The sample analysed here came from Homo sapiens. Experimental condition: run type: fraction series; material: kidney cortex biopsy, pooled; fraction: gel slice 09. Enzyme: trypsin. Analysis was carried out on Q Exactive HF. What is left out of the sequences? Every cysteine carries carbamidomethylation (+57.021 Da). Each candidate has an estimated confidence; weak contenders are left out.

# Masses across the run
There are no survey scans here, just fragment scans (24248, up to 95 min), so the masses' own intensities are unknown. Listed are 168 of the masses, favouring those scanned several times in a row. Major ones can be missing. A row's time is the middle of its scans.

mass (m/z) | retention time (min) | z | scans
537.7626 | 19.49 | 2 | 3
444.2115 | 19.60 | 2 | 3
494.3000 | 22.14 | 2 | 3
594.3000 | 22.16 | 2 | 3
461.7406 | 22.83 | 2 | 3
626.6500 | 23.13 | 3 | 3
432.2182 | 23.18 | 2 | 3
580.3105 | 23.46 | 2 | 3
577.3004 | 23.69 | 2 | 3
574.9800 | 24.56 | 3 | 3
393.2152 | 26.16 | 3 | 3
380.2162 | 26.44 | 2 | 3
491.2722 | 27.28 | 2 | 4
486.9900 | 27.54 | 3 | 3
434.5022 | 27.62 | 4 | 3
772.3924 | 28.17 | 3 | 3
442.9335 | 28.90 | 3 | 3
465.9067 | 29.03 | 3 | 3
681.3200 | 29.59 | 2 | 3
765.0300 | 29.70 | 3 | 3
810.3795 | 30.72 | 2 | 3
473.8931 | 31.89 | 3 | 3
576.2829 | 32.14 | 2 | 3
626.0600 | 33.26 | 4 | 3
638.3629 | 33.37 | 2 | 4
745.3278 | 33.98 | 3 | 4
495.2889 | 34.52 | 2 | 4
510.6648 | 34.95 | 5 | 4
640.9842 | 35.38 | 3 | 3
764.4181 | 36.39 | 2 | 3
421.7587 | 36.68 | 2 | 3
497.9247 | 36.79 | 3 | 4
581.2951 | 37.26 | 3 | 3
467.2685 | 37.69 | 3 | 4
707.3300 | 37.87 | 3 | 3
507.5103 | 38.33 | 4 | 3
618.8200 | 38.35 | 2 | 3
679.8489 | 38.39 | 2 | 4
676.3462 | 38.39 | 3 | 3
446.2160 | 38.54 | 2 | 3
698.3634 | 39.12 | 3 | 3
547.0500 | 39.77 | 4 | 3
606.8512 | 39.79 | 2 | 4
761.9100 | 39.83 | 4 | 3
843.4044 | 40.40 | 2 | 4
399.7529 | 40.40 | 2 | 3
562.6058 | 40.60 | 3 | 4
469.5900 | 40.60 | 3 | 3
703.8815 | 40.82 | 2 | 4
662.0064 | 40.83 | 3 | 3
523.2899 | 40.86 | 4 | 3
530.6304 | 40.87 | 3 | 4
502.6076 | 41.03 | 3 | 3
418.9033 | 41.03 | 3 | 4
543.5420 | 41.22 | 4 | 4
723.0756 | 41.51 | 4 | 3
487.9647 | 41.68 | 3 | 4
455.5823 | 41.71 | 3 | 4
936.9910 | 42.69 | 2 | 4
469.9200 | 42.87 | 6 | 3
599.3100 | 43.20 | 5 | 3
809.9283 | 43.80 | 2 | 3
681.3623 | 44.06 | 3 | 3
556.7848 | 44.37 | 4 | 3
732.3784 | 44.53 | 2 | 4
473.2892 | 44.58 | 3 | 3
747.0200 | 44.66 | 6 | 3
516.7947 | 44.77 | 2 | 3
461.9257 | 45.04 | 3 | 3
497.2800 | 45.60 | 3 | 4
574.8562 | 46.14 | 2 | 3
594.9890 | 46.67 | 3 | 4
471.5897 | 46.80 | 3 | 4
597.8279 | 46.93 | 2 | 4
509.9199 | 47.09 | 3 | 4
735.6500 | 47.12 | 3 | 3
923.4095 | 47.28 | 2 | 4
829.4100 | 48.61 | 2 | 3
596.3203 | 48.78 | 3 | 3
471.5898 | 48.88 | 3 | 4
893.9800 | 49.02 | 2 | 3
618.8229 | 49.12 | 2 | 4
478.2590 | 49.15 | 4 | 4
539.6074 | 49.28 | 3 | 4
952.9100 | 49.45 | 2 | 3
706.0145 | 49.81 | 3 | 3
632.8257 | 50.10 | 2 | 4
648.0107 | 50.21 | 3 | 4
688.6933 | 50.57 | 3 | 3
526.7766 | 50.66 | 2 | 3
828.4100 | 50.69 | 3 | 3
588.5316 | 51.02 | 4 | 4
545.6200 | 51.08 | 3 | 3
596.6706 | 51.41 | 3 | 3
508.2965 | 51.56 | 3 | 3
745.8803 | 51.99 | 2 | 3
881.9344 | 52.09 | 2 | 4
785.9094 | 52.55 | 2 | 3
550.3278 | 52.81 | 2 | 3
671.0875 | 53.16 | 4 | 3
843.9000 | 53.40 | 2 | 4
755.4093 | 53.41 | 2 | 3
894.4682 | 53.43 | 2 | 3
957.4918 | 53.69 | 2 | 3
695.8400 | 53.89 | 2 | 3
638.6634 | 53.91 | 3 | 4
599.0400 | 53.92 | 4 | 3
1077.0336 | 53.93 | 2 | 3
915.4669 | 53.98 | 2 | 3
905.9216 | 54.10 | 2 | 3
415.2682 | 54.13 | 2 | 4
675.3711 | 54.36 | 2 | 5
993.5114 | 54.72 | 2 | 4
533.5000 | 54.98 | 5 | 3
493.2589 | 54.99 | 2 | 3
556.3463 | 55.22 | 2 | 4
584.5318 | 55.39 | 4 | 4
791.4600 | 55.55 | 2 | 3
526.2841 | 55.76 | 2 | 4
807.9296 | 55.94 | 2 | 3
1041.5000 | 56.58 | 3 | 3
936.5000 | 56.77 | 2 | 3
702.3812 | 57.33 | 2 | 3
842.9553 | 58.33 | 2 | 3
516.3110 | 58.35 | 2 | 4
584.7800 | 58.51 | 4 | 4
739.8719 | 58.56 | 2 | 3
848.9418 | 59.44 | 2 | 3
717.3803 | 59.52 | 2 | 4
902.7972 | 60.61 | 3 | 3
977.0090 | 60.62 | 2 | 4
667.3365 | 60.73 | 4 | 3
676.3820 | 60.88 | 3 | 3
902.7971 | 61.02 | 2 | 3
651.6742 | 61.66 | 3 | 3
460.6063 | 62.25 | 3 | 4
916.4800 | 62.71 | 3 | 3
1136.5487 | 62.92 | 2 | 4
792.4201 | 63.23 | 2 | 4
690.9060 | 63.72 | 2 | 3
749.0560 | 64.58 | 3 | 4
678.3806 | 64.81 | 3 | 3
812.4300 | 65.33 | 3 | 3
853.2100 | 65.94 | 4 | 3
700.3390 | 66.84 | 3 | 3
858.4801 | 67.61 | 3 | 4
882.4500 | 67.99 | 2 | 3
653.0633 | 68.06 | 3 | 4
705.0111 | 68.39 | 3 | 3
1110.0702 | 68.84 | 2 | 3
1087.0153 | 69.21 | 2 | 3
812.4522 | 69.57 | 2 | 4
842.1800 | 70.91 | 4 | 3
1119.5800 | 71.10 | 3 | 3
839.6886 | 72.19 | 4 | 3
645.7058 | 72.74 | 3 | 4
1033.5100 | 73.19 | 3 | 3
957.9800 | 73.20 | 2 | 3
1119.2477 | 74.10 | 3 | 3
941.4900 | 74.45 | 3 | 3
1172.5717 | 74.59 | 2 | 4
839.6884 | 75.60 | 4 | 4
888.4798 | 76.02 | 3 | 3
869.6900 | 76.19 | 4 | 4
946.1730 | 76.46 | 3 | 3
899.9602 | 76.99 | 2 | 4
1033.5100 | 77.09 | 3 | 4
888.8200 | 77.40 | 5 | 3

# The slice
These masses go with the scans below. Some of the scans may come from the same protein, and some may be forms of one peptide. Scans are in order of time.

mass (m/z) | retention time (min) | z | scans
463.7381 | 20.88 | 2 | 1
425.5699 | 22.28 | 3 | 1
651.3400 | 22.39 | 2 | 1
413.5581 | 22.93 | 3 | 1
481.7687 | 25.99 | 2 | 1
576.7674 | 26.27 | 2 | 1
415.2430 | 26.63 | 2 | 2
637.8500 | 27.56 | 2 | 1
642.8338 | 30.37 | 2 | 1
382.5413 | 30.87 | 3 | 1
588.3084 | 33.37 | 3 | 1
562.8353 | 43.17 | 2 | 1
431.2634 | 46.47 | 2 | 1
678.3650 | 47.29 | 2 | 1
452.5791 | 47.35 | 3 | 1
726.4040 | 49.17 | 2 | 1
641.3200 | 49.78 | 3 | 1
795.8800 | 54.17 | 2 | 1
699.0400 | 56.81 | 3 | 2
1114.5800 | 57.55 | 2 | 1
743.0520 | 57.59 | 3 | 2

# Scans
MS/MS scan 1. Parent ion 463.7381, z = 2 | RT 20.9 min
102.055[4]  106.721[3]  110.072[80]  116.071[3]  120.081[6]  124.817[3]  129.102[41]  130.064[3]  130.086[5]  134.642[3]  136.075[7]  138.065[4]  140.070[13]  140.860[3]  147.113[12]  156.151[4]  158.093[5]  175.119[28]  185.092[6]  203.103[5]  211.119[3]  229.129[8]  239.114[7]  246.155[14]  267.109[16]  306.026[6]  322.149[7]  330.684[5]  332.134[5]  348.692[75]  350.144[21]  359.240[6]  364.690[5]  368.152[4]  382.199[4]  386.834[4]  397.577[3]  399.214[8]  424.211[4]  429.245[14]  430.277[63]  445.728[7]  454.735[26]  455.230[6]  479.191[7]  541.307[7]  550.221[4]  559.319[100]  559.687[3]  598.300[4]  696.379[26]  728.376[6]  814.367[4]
Annotated peaks:
m/z 175.119: y1 +R
m/z 246.155: y2 +A
m/z 359.240: y3 +L
m/z 430.277: y4 +A
m/z 559.319: y5 +E
m/z 696.379: y6 +H
m/z 348.692: y6++
m/z 399.214: y7++ +T
m/z 368.152: b3 +ETH
m/z 158.093: y1-NH3
m/z 229.129: y2-NH3
m/z 541.307: y5-H2O
m/z 350.144: b3-H2O
m/z 479.191: b4-H2O
m/z 550.221: b5-H2O
m/z 102.055: a1
m/z 203.103: a2
m/z 454.735: parent-H2O++
m/z 455.230: parent-NH3++
m/z 211.119: TH-CO internal
m/z 239.114: TH internal
m/z 267.109: HE internal
m/z 110.072: H immonium
Best candidate: ETHEALAR
Match confidence: very strong, 99%
From: Mitotic spindle assembly checkpoint protein MAD1 (MAD1L1, Q9Y6D9)

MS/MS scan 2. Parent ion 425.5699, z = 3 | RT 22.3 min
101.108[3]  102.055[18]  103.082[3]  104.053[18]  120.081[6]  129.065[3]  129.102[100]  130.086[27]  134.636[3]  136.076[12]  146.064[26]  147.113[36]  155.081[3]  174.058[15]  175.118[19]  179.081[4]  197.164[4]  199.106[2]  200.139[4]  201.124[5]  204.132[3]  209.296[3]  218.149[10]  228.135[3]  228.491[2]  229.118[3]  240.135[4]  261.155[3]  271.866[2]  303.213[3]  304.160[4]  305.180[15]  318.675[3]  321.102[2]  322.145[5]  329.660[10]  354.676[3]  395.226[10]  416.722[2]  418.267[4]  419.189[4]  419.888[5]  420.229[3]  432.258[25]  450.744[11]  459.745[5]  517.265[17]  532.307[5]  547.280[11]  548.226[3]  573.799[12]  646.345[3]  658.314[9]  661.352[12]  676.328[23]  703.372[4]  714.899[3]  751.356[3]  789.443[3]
Annotated peaks:
m/z 147.113: y1 +K
m/z 218.149: y2 +A
m/z 305.180: y3 +S
m/z 418.267: y4 +L
m/z 532.307: y5 +N
m/z 661.352: y6 +E
m/z 789.443: y7 +K
m/z 395.226: y7++
m/z 459.745: y8++ +E
m/z 517.265: y9++ +D
m/z 573.799: y10++ +L
m/z 129.102: y1-H2O
m/z 130.086: y1-NH3
m/z 200.139: y2-H2O
m/z 201.124: y2-NH3
m/z 450.744: y8-H2O++
m/z 101.108: a1
m/z 419.888: parent-NH3+++
m/z 102.055: E immonium
Best candidate: KLDEKENLSAK
Match confidence: very strong, 99%
From: SUMO-activating enzyme subunit 2 (UBA2, Q9UBT2)

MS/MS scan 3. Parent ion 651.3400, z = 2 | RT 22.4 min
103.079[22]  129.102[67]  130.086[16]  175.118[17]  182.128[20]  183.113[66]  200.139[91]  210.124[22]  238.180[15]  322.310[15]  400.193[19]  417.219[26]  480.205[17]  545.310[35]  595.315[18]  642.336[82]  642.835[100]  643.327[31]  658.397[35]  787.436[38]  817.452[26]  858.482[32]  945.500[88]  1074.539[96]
Annotated peaks:
m/z 175.118: y1 +R
m/z 417.219: y3 +NQ
m/z 545.310: y4 +K
m/z 658.397: y5 +L
m/z 787.436: y6 +E
m/z 858.482: y7 +A
m/z 945.500: y8 +S
m/z 1074.539: y9 +E
m/z 400.193: y3-NH3
m/z 210.124: b2-H2O
m/z 200.139: a2
m/z 642.336: parent-H2O++
m/z 642.835: parent-NH3++
Best candidate: QVESAELKNQR
Match confidence: strong, 90%
From: Mitotic spindle assembly checkpoint protein MAD1 (MAD1L1, Q9Y6D9)

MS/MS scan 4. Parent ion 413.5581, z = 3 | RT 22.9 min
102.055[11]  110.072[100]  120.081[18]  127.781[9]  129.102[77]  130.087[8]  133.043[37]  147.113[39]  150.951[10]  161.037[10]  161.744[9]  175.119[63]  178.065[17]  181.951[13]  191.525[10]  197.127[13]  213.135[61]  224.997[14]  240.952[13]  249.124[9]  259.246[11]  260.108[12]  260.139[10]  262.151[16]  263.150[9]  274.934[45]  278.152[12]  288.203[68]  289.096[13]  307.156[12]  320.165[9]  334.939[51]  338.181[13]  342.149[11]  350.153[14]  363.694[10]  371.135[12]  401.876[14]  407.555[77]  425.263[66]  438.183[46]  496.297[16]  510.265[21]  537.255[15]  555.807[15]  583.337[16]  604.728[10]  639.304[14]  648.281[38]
Annotated peaks:
m/z 175.119: y1 +R
m/z 288.203: y2 +L
m/z 425.263: y3 +H
m/z 213.135: y3++
m/z 496.297: y4 +A
m/z 583.337: y5 +S
m/z 555.807: y9++
m/z 510.265: b4-NH3
m/z 639.304: b5-NH3
m/z 407.555: parent-H2O+++
m/z 102.055: E immonium
m/z 110.072: H immonium
Best candidate: QLREESAHLR
Match confidence: very strong, 99%
From: Mitotic spindle assembly checkpoint protein MAD1 (MAD1L1, Q9Y6D9)

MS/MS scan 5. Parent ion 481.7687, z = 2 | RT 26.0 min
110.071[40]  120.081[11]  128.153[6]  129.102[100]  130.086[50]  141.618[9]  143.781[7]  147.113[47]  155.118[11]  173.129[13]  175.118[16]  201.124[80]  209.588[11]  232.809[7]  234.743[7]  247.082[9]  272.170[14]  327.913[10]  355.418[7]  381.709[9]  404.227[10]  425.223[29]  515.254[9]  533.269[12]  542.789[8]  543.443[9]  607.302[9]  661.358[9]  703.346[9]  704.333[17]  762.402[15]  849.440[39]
Annotated peaks:
m/z 147.113: y1 +K
m/z 404.227: y3 +WA
m/z 533.269: y4 +E
m/z 661.358: y5 +K
m/z 762.402: y6 +T
m/z 381.709: y6++
m/z 849.440: y7 +S
m/z 425.223: y7++
m/z 201.124: b2 +IS
m/z 129.102: y1-H2O
m/z 130.086: y1-NH3
m/z 515.254: y4-H2O
m/z 173.129: a2
Best candidate: ISTKEWAK
Match confidence: very strong, 99%
From: SUMO-activating enzyme subunit 2 (UBA2, Q9UBT2)

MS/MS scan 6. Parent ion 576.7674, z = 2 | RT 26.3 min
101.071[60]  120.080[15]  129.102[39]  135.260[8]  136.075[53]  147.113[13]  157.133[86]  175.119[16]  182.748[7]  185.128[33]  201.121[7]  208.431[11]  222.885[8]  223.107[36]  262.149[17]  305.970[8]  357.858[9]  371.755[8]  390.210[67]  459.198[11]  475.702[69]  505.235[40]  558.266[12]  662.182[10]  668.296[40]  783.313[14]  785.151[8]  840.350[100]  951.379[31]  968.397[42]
Annotated peaks:
m/z 175.119: y1 +R
m/z 262.149: y2 +S
m/z 390.210: y3 +Q
m/z 505.235: y4 +D
m/z 668.296: y5 +Y
m/z 783.313: y6 +D
m/z 840.350: y7 +G
m/z 968.397: y8 +Q
m/z 185.128: b2 +AL
m/z 951.379: y8-NH3
m/z 475.702: y8-H2O++
m/z 157.133: a2
m/z 101.071: Q immonium
m/z 136.075: Y immonium
Best candidate: ALQGDYDQSR
Match confidence: very strong, 99%
From: Mitotic spindle assembly checkpoint protein MAD1 (MAD1L1, Q9Y6D9)

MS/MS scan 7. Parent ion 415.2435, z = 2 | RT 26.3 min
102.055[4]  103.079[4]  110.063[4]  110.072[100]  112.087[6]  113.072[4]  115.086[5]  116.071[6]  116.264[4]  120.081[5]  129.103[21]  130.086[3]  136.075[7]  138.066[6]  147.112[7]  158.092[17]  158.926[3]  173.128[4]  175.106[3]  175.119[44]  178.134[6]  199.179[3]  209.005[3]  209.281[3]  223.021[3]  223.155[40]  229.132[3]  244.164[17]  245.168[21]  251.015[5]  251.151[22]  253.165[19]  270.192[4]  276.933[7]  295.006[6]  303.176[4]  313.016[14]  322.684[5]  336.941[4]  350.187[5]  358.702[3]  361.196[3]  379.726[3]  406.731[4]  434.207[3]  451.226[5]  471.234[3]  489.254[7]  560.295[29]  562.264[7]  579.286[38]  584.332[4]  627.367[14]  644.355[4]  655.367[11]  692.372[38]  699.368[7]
Annotated peaks:
m/z 175.119: y1 +R
m/z 303.176: y3 +GA
m/z 489.254: y4 +W
m/z 560.295: y5 +A
m/z 358.702: y6++ +R
m/z 270.192: b2 +LR
m/z 584.332: b5 +AWG
m/z 655.367: b6 +A
m/z 158.092: y1-NH3
m/z 229.132: y2-NH3
m/z 699.368: y6-NH3
m/z 350.187: y6-NH3++
m/z 253.165: b2-NH3
m/z 406.731: parent-NH3++
m/z 112.087: R-NH3 immonium
Best candidate: LRAWGAR
Match confidence: very strong, 99%
From: Aldehyde dehydrogenase family 16 member A1 (ALDH16A1, Q8IZ83)

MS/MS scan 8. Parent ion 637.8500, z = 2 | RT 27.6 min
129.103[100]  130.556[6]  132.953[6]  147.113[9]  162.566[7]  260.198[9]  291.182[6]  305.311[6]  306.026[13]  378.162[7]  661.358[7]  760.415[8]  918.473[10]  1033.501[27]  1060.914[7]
Annotated peaks:
m/z 147.113: y1 +K
m/z 661.358: y6
m/z 918.473: y8 +EK
m/z 1033.501: y9 +D
m/z 129.103: y1-H2O
Best candidate: KLDEKENLSAK
Match confidence: weak, 45%
Other contenders: LKDSAVLDQSAK, weak, 40%
From: SUMO-activating enzyme subunit 2 (UBA2, Q9UBT2), if the peptide is right

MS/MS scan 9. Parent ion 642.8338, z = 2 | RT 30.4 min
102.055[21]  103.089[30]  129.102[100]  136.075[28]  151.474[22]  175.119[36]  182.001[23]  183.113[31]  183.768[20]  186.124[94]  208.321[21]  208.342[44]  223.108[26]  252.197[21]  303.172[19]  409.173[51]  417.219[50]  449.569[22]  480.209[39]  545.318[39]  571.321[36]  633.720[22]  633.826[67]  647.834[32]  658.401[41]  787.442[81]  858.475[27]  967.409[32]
Relative to scan 3, this peptide measures about 17.01 Da lighter. Recurring here: scan 3's y1, y3, y4, y5, y6 and y7.
Annotated peaks:
m/z 175.119: y1 +R
m/z 303.172: y2 +Q
m/z 417.219: y3 +N
m/z 545.318: y4 +K
m/z 658.401: y5 +L
m/z 787.442: y6 +E
m/z 858.475: y7 +A
m/z 409.173: b4-H2O
m/z 480.209: b5-H2O
m/z 183.113: a2
m/z 633.826: parent-H2O++
m/z 102.055: E immonium
Best candidate: (pyro)-QVESAELKNQR
Match confidence: very strong, 99%
From: Mitotic spindle assembly checkpoint protein MAD1 (MAD1L1, Q9Y6D9)

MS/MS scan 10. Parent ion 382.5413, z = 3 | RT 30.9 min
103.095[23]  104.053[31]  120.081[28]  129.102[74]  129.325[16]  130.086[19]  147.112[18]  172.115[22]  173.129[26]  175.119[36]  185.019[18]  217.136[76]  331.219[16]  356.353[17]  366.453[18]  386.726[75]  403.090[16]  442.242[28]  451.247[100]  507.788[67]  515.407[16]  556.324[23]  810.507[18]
Annotated peaks:
m/z 175.119: y1 +R
m/z 331.219: y2 +R
m/z 386.726: y6++
m/z 451.247: y7++ +E
m/z 507.788: y8++ +L
m/z 556.324: y4-NH3
m/z 442.242: y7-H2O++
m/z 217.136: a2
m/z 104.053: M immonium
Best candidate: MLEAQLERR
Match confidence: strong, 90%
From: Mitotic spindle assembly checkpoint protein MAD1 (MAD1L1, Q9Y6D9)

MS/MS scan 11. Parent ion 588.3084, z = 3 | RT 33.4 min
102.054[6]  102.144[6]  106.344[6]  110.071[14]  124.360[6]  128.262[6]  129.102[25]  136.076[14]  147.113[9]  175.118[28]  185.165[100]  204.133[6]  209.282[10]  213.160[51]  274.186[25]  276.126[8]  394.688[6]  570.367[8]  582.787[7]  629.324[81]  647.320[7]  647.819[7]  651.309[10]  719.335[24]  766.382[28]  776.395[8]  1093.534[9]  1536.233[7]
Annotated peaks:
m/z 175.118: y1 +R
m/z 274.186: y2 +V
m/z 629.324: y5 +PEE
m/z 766.382: y6 +H
m/z 1093.534: y9 +AQQ
m/z 582.787: y10++ +A
m/z 647.320: y11++ +E
m/z 719.335: y13++ +GS
m/z 213.160: b2 +VI
m/z 185.165: a2
m/z 102.054: E immonium
m/z 110.071: H immonium
m/z 647.819: y11++ isotope
Best candidate: VILGSEAAQQHPEEVR
Match confidence: very strong, 99%
From: Dipeptidyl peptidase 3 (DPP3, Q9NY33)

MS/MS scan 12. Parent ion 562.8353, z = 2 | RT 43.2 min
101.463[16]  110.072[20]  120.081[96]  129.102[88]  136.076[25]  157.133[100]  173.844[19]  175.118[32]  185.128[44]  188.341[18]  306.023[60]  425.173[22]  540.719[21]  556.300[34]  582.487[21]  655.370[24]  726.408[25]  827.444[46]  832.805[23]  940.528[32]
Annotated peaks:
m/z 175.118: y1 +R
m/z 556.300: y4 +HMI
m/z 655.370: y5 +V
m/z 726.408: y6 +A
m/z 827.444: y7 +T
m/z 940.528: y8 +L
m/z 185.128: b2 +AI
m/z 157.133: a2
m/z 110.072: H immonium
Best candidate: AILTAVHMIR
Match confidence: very strong, 99%
From: AP-1 complex subunit gamma-like 2 (AP1G2, O75843)

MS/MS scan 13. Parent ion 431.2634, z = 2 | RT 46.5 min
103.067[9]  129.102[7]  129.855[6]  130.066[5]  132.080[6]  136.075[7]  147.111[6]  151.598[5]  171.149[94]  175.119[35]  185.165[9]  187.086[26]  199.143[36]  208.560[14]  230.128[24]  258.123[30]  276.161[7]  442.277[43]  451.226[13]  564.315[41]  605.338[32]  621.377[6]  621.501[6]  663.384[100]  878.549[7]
Annotated peaks:
m/z 175.119: y1 +R
m/z 451.226: y3 +FE
m/z 564.315: y4 +L
m/z 663.384: y5 +V
m/z 199.143: b2 +VV
m/z 171.149: a2
Best candidate: VVVLFER
Match confidence: strong, 95%
From: Pre-mRNA-processing factor 39 (PRPF39, Q86UA1)

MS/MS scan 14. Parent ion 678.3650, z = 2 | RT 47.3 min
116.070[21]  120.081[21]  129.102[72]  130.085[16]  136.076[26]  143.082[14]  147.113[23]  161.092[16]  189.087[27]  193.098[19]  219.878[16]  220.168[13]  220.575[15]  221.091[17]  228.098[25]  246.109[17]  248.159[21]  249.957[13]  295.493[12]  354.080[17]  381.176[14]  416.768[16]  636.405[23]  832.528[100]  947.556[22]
Annotated peaks:
m/z 147.113: y1 +K
m/z 248.159: y2 +T
m/z 636.405: y5 +KLF
m/z 832.528: y7 +PV
m/z 416.768: y7++
m/z 947.556: y8 +D
m/z 189.087: b2 +ST
m/z 246.109: b3 +G
m/z 129.102: y1-H2O
m/z 130.085: y1-NH3
m/z 228.098: b3-H2O
m/z 161.092: a2
m/z 193.098: GY-CO internal
m/z 221.091: GY internal
m/z 120.081: F immonium
m/z 136.076: Y immonium
Best candidate: STGYDPVKLFTK
Match confidence: very strong, 99%
From: SUMO-activating enzyme subunit 2 (UBA2, Q9UBT2)

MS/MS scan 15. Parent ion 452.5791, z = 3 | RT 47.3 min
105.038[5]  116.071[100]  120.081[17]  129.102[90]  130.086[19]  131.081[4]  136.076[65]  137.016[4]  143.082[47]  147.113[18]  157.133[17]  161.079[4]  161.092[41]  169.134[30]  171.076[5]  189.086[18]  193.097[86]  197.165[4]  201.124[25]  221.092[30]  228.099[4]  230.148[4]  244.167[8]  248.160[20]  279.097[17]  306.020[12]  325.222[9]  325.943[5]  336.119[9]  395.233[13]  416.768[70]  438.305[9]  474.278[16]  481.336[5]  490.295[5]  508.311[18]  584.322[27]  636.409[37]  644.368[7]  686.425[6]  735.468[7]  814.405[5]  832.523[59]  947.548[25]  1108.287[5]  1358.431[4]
Same neutral mass as scan 14, in a different charge state and at about the same time. Shared peaks include scan 14's b2, y1, y2, y5, y7, y7++ and y8.
Annotated peaks:
m/z 147.113: y1 +K
m/z 248.160: y2 +T
m/z 395.233: y3 +F
m/z 508.311: y4 +L
m/z 636.409: y5 +K
m/z 735.468: y6 +V
m/z 832.523: y7 +P
m/z 416.768: y7++
m/z 947.548: y8 +D
m/z 474.278: y8++
m/z 584.322: y10++ +GY
m/z 189.086: b2 +ST
m/z 129.102: y1-H2O
m/z 130.086: y1-NH3
m/z 230.148: y2-H2O
m/z 116.071: y2-NH3++
m/z 490.295: y4-H2O
m/z 171.076: b2-H2O
m/z 228.099: b3-H2O
m/z 161.092: a2
m/z 193.097: GY-CO internal
m/z 221.092: GY internal
m/z 279.097: YD internal
m/z 325.222: PVK internal
m/z 336.119: GYD internal
m/z 438.305: PVKL internal
m/z 686.425: PVKLFT internal
m/z 120.081: F immonium
m/z 136.076: Y immonium
Best candidate: STGYDPVKLFTK
Match confidence: very strong, 99%
From: SUMO-activating enzyme subunit 2 (UBA2, Q9UBT2)

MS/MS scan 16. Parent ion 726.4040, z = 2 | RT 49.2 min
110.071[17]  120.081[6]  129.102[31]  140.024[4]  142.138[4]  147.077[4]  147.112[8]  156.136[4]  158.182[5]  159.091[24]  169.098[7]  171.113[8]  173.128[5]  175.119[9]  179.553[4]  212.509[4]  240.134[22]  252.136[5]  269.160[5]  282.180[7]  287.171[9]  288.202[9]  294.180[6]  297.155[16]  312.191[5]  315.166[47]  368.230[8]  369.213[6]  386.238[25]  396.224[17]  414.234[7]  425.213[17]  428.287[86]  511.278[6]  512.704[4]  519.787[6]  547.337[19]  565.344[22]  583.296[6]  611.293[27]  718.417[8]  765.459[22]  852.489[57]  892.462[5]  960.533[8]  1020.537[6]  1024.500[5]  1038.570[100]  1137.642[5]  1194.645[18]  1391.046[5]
Annotated peaks:
m/z 147.112: y1 +K
m/z 428.287: y4 +PAL
m/z 565.344: y5 +H
m/z 765.459: y7 +SI
m/z 852.489: y8 +S
m/z 1038.570: y9 +W
m/z 519.787: y9++
m/z 1137.642: y10 +V
m/z 1194.645: y11 +G
m/z 315.166: b4
m/z 414.234: b5 +V
m/z 129.102: y1-H2O
m/z 511.278: y9-NH3++
m/z 240.134: b3-H2O
m/z 297.155: b4-H2O
m/z 396.224: b5-H2O
m/z 287.171: a4
m/z 386.238: a5
m/z 169.098: PA internal
m/z 171.113: LG internal
m/z 282.180: PAL internal
m/z 425.213: SSIH internal
m/z 110.071: H immonium
m/z 159.091: W immonium
Best candidate: GSLGVWSSIHPALK
Match confidence: very strong, 99%
From: Sodium-dependent neutral amino acid transporter B(0)AT1 (SLC6A19, Q695T7)

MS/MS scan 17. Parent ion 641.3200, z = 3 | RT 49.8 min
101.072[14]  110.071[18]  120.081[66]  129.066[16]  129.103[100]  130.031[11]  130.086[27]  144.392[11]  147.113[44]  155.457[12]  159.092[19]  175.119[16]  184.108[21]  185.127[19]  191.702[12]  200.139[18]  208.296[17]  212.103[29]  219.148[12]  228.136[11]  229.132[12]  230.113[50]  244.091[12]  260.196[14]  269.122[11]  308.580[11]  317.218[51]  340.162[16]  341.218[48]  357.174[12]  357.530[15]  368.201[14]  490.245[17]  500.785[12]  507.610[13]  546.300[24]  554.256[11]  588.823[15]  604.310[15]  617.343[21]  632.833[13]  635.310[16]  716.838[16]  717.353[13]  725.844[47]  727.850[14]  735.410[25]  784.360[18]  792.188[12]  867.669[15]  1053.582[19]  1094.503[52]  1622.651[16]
Annotated peaks: -
Best candidate: unassigned

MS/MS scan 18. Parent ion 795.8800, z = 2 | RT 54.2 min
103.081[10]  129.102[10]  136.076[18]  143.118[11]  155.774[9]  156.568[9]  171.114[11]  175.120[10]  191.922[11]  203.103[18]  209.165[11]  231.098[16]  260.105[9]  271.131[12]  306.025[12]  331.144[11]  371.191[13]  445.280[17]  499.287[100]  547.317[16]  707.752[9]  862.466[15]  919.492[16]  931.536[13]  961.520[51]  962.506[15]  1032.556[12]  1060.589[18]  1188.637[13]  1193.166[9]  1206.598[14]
Annotated peaks: -
Best candidate: no reliable match

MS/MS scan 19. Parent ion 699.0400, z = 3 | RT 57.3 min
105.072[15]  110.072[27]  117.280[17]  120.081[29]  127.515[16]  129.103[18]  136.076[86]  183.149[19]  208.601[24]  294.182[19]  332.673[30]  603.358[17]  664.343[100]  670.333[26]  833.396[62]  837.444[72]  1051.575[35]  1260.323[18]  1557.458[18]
Annotated peaks: -
Best candidate: unassigned

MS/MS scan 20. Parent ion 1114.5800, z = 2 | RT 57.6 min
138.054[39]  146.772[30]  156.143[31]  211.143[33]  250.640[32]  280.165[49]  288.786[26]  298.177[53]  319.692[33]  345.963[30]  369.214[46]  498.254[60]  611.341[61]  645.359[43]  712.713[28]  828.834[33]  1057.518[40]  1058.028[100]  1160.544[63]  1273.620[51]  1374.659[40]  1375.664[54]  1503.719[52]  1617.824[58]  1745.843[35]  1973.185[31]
Annotated peaks:
m/z 645.359: y6
m/z 1160.544: y10
m/z 1273.620: y11 +I
m/z 1374.659: y12 +T
m/z 1503.719: y13 +E
m/z 1745.843: y15 +EL
m/z 1057.518: y19++
m/z 211.143: b2 +IP
m/z 298.177: b3 +S
m/z 611.341: b6 +LAE
m/z 280.165: b3-H2O
m/z 498.254: PSLAE internal
m/z 1058.028: y19++ isotope
m/z 1375.664: y12 isotope
Best candidate: IPSLAELETIEQEEASSRPK at M+1
Match confidence: very strong, 99%
From: Sodium-dependent neutral amino acid transporter B(0)AT1 (SLC6A19, Q695T7)

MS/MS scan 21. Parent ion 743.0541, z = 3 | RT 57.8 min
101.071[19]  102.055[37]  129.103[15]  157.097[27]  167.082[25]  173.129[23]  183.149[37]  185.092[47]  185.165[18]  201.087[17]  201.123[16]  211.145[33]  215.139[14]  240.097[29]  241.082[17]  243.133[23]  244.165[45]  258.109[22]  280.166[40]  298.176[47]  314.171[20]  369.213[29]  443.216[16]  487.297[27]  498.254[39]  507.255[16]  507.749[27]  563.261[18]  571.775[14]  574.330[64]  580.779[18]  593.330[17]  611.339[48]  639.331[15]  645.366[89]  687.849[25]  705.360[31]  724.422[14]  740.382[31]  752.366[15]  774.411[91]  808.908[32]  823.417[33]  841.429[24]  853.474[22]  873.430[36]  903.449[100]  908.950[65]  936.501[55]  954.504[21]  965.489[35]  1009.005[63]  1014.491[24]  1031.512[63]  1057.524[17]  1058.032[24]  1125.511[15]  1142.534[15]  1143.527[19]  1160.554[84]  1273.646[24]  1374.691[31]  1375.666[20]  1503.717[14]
Annotated peaks:
m/z 244.165: y2 +PK
m/z 487.297: y4 +SR
m/z 574.330: y5 +S
m/z 645.366: y6 +A
m/z 774.411: y7 +E
m/z 903.449: y8 +E
m/z 1031.512: y9 +Q
m/z 1160.554: y10 +E
m/z 580.779: y10++
m/z 1273.646: y11 +I
m/z 1374.691: y12 +T
m/z 687.849: y12++
m/z 1503.717: y13 +E
m/z 752.366: y13++
m/z 808.908: y14++ +L
m/z 873.430: y15++ +E
m/z 908.950: y16++ +A
m/z 965.489: y17++ +L
m/z 1009.005: y18++ +S
m/z 1057.524: y19++ +P
m/z 705.360: y19+++
m/z 211.145: b2 +IP
m/z 298.176: b3 +S
m/z 611.339: b6 +LAE
m/z 724.422: b7 +L
m/z 853.474: b8 +E
m/z 954.504: b9 +T
m/z 129.103: y1-H2O
m/z 1014.491: y9-NH3
m/z 507.255: y9-H2O++
m/z 507.749: y9-NH3++
m/z 1142.534: y10-H2O
m/z 1143.527: y10-NH3
m/z 571.775: y10-H2O++
m/z 280.166: b3-H2O
m/z 593.330: b6-H2O
m/z 936.501: b9-H2O
m/z 183.149: a2
m/z 157.097: PS-CO internal
m/z 167.082: PS-H2O internal
m/z 173.129: SL-CO internal
m/z 185.092: PS internal
m/z 201.087: AE internal
m/z 201.123: SL internal
m/z 215.139: TI internal
m/z 240.097: EQ-H2O internal
m/z 243.133: EL internal
m/z 258.109: EQ internal
m/z 314.171: LAE internal
m/z 369.213: PSLA internal
m/z 443.216: AELE internal
m/z 498.254: PSLAE internal
m/z 101.071: Q immonium
m/z 102.055: E immonium
m/z 1058.032: y19++ isotope
Best candidate: IPSLAELETIEQEEASSRPK
Match confidence: very strong, 99%
From: Sodium-dependent neutral amino acid transporter B(0)AT1 (SLC6A19, Q695T7)

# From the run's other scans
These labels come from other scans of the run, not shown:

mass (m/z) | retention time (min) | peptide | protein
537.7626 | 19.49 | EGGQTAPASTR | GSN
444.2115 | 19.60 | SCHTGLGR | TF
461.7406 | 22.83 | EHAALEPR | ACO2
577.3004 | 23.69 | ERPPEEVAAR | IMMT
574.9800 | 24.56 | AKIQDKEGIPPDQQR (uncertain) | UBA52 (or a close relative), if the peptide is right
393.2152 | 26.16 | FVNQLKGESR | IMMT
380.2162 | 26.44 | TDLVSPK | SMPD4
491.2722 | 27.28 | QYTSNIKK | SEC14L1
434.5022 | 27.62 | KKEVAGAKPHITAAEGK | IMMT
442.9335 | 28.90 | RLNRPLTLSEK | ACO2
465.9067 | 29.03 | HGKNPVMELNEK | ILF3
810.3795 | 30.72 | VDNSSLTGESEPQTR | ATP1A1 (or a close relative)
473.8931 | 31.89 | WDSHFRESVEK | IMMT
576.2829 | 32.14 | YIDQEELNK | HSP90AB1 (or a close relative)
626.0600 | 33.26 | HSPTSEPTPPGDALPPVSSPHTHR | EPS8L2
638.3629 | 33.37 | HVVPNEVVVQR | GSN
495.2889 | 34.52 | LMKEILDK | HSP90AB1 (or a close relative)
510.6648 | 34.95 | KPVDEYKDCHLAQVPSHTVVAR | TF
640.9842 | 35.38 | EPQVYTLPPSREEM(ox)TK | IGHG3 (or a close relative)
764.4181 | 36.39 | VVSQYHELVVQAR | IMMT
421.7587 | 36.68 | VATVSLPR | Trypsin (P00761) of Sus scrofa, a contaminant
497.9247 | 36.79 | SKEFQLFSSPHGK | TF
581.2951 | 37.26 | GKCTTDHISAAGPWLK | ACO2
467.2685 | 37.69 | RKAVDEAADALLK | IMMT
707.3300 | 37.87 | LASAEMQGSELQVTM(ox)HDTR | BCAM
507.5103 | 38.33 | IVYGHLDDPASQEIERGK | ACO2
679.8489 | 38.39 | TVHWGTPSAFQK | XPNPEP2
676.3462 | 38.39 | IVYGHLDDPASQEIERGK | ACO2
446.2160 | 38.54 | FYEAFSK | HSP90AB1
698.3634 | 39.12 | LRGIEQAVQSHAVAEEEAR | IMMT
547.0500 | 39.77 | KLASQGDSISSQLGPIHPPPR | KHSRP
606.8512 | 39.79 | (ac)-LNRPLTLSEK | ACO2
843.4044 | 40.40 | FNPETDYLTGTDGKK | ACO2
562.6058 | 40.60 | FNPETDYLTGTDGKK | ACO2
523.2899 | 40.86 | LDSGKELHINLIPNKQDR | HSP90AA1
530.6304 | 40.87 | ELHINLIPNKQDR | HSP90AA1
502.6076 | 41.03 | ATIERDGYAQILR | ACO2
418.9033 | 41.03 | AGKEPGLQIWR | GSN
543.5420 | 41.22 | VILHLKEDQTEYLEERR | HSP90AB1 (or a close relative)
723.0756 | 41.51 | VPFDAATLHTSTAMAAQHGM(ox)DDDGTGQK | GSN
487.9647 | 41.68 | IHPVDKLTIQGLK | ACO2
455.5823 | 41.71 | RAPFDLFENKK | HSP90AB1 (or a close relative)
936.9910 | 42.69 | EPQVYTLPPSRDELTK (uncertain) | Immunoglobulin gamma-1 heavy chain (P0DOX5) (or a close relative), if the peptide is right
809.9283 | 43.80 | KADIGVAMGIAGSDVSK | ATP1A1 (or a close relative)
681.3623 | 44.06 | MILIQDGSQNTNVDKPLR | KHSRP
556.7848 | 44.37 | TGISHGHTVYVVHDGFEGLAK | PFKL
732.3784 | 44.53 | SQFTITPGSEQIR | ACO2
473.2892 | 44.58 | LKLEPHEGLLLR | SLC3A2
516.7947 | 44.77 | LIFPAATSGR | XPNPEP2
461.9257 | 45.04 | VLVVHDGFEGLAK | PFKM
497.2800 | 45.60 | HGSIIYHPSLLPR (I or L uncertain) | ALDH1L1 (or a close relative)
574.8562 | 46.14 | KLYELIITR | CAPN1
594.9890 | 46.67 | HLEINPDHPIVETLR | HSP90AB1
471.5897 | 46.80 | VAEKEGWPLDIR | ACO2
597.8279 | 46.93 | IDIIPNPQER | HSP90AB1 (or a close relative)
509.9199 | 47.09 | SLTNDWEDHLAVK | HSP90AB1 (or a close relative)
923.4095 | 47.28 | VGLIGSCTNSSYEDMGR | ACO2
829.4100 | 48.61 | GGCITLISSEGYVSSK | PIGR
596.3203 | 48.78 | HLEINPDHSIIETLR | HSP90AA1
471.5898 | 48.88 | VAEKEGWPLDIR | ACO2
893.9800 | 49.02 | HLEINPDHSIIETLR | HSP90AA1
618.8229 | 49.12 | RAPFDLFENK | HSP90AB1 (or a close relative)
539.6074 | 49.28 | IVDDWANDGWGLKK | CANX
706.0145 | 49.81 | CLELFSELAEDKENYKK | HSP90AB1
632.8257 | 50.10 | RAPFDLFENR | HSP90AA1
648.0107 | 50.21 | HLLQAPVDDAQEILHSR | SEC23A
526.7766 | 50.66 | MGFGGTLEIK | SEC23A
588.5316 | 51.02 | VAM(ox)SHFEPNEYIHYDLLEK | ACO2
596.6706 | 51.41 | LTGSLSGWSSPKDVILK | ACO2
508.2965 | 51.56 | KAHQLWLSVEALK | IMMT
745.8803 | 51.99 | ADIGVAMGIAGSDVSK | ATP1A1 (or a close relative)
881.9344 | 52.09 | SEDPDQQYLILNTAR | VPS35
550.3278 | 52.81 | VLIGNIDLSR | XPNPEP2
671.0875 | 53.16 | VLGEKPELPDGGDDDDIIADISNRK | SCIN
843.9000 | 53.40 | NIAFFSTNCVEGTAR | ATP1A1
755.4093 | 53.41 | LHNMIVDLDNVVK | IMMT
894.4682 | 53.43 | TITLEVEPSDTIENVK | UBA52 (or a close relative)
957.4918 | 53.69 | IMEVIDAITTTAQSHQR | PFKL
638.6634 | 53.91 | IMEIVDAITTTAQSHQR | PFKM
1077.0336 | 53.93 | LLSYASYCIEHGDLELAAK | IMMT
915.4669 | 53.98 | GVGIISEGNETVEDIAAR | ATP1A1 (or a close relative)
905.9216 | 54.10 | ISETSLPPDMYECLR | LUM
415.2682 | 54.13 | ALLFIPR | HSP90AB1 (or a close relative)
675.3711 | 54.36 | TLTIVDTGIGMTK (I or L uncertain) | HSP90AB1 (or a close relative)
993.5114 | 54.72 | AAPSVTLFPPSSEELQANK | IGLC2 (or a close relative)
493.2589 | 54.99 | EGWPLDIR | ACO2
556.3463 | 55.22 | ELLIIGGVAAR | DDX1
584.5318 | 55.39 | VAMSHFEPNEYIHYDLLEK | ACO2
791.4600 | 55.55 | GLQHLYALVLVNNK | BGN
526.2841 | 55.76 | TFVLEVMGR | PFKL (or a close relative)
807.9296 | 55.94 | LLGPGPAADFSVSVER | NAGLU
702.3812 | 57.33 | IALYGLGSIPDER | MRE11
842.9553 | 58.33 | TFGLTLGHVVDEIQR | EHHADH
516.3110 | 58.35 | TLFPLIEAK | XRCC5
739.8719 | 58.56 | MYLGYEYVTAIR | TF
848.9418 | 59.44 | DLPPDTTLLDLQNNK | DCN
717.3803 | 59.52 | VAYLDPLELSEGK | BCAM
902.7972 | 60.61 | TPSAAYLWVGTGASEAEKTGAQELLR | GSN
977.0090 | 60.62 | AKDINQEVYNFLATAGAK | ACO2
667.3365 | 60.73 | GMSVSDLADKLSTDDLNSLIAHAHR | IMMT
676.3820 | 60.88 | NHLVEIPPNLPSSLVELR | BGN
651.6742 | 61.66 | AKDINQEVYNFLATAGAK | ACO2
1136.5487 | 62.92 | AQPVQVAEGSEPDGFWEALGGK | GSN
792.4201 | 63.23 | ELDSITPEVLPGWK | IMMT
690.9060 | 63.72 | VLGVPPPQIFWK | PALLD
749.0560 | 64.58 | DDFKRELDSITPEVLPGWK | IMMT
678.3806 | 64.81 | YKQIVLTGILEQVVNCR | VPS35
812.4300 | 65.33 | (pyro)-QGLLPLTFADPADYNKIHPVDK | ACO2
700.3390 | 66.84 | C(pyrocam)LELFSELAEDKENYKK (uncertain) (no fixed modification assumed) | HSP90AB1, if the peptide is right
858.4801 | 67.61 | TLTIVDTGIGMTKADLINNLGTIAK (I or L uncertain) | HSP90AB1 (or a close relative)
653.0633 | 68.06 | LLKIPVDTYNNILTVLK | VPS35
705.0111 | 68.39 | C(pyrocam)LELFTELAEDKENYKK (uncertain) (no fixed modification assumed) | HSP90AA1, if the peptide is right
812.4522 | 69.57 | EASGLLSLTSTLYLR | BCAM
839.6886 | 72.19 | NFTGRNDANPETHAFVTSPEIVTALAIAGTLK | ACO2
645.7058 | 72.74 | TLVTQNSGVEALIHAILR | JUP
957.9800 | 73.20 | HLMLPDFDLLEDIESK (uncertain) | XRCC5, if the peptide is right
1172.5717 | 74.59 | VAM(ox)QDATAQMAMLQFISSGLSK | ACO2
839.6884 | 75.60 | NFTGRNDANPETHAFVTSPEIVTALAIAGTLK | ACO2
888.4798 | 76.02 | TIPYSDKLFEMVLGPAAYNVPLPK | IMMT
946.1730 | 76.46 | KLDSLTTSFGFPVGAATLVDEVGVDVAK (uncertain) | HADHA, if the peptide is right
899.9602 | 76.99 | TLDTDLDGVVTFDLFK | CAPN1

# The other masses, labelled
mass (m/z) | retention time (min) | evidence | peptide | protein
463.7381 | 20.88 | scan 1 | ETHEALAR | MAD1L1
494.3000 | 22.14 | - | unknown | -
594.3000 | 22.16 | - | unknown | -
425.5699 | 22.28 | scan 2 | KLDEKENLSAK | UBA2
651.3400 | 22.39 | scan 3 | QVESAELKNQR | MAD1L1
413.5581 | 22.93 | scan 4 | QLREESAHLR | MAD1L1
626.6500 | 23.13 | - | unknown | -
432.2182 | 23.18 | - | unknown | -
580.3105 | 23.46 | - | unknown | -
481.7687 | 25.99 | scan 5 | ISTKEWAK | UBA2
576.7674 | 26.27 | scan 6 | ALQGDYDQSR | MAD1L1
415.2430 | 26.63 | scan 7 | LRAWGAR | ALDH16A1
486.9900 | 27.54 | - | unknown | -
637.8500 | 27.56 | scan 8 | KLDEKENLSAK (only a guess) | UBA2, if the peptide is right
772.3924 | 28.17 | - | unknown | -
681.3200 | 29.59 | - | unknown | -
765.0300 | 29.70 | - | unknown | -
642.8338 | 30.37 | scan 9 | (pyro)-QVESAELKNQR | MAD1L1
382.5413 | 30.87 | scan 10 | MLEAQLERR | MAD1L1
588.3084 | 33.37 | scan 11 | VILGSEAAQQHPEEVR | DPP3
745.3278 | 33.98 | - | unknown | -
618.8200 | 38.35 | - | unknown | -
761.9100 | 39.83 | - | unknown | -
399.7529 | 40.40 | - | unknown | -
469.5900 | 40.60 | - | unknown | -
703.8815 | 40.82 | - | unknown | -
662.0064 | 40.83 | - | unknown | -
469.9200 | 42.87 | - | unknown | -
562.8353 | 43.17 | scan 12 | AILTAVHMIR | AP1G2
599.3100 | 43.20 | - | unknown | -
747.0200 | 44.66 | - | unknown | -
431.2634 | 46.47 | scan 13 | VVVLFER | PRPF39
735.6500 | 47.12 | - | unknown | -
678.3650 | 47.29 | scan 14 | STGYDPVKLFTK | UBA2
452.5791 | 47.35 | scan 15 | STGYDPVKLFTK | UBA2
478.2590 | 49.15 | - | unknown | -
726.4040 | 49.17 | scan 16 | GSLGVWSSIHPALK | SLC6A19
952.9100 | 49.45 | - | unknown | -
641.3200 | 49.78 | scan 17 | unknown | -
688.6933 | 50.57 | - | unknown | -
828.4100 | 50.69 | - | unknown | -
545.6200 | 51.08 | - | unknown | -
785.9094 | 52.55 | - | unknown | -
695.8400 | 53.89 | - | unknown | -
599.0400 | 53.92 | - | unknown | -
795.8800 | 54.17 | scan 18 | unknown | -
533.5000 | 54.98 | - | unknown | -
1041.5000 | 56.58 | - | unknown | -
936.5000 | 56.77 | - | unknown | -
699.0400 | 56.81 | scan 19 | unknown | -
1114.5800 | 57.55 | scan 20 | IPSLAELETIEQEEASSRPK at M+1 | SLC6A19
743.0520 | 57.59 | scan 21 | IPSLAELETIEQEEASSRPK | SLC6A19
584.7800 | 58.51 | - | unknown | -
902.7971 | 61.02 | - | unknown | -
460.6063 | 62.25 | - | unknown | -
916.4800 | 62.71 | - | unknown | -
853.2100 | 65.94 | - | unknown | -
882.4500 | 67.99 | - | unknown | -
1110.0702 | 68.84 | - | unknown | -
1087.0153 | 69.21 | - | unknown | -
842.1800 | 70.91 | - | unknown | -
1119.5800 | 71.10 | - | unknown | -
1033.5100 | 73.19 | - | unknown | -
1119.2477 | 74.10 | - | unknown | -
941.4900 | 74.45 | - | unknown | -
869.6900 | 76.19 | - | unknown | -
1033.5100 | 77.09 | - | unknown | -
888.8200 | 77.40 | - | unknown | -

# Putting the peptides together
- Scans 1, 3, 4, 6, 9 and 10: 5 peptides of Mitotic spindle assembly checkpoint protein MAD1 (MAD1L1, Q9Y6D9). These scans cover residues 261-270, 388-395, 521-539 and 607-617 of its 718 residues.
- Scans 2, 5, 14 and 15: 3 peptides of SUMO-activating enzyme subunit 2 (UBA2, Q9UBT2). These scans cover residues 238-257 and 613-623 of its 640 residues. Scan 8 may belong here too.
- Scans 16, 20 and 21: 2 peptides of Sodium-dependent neutral amino acid transporter B(0)AT1 (SLC6A19, Q695T7). These scans cover residues 15-34 and 99-112 of its 634 residues.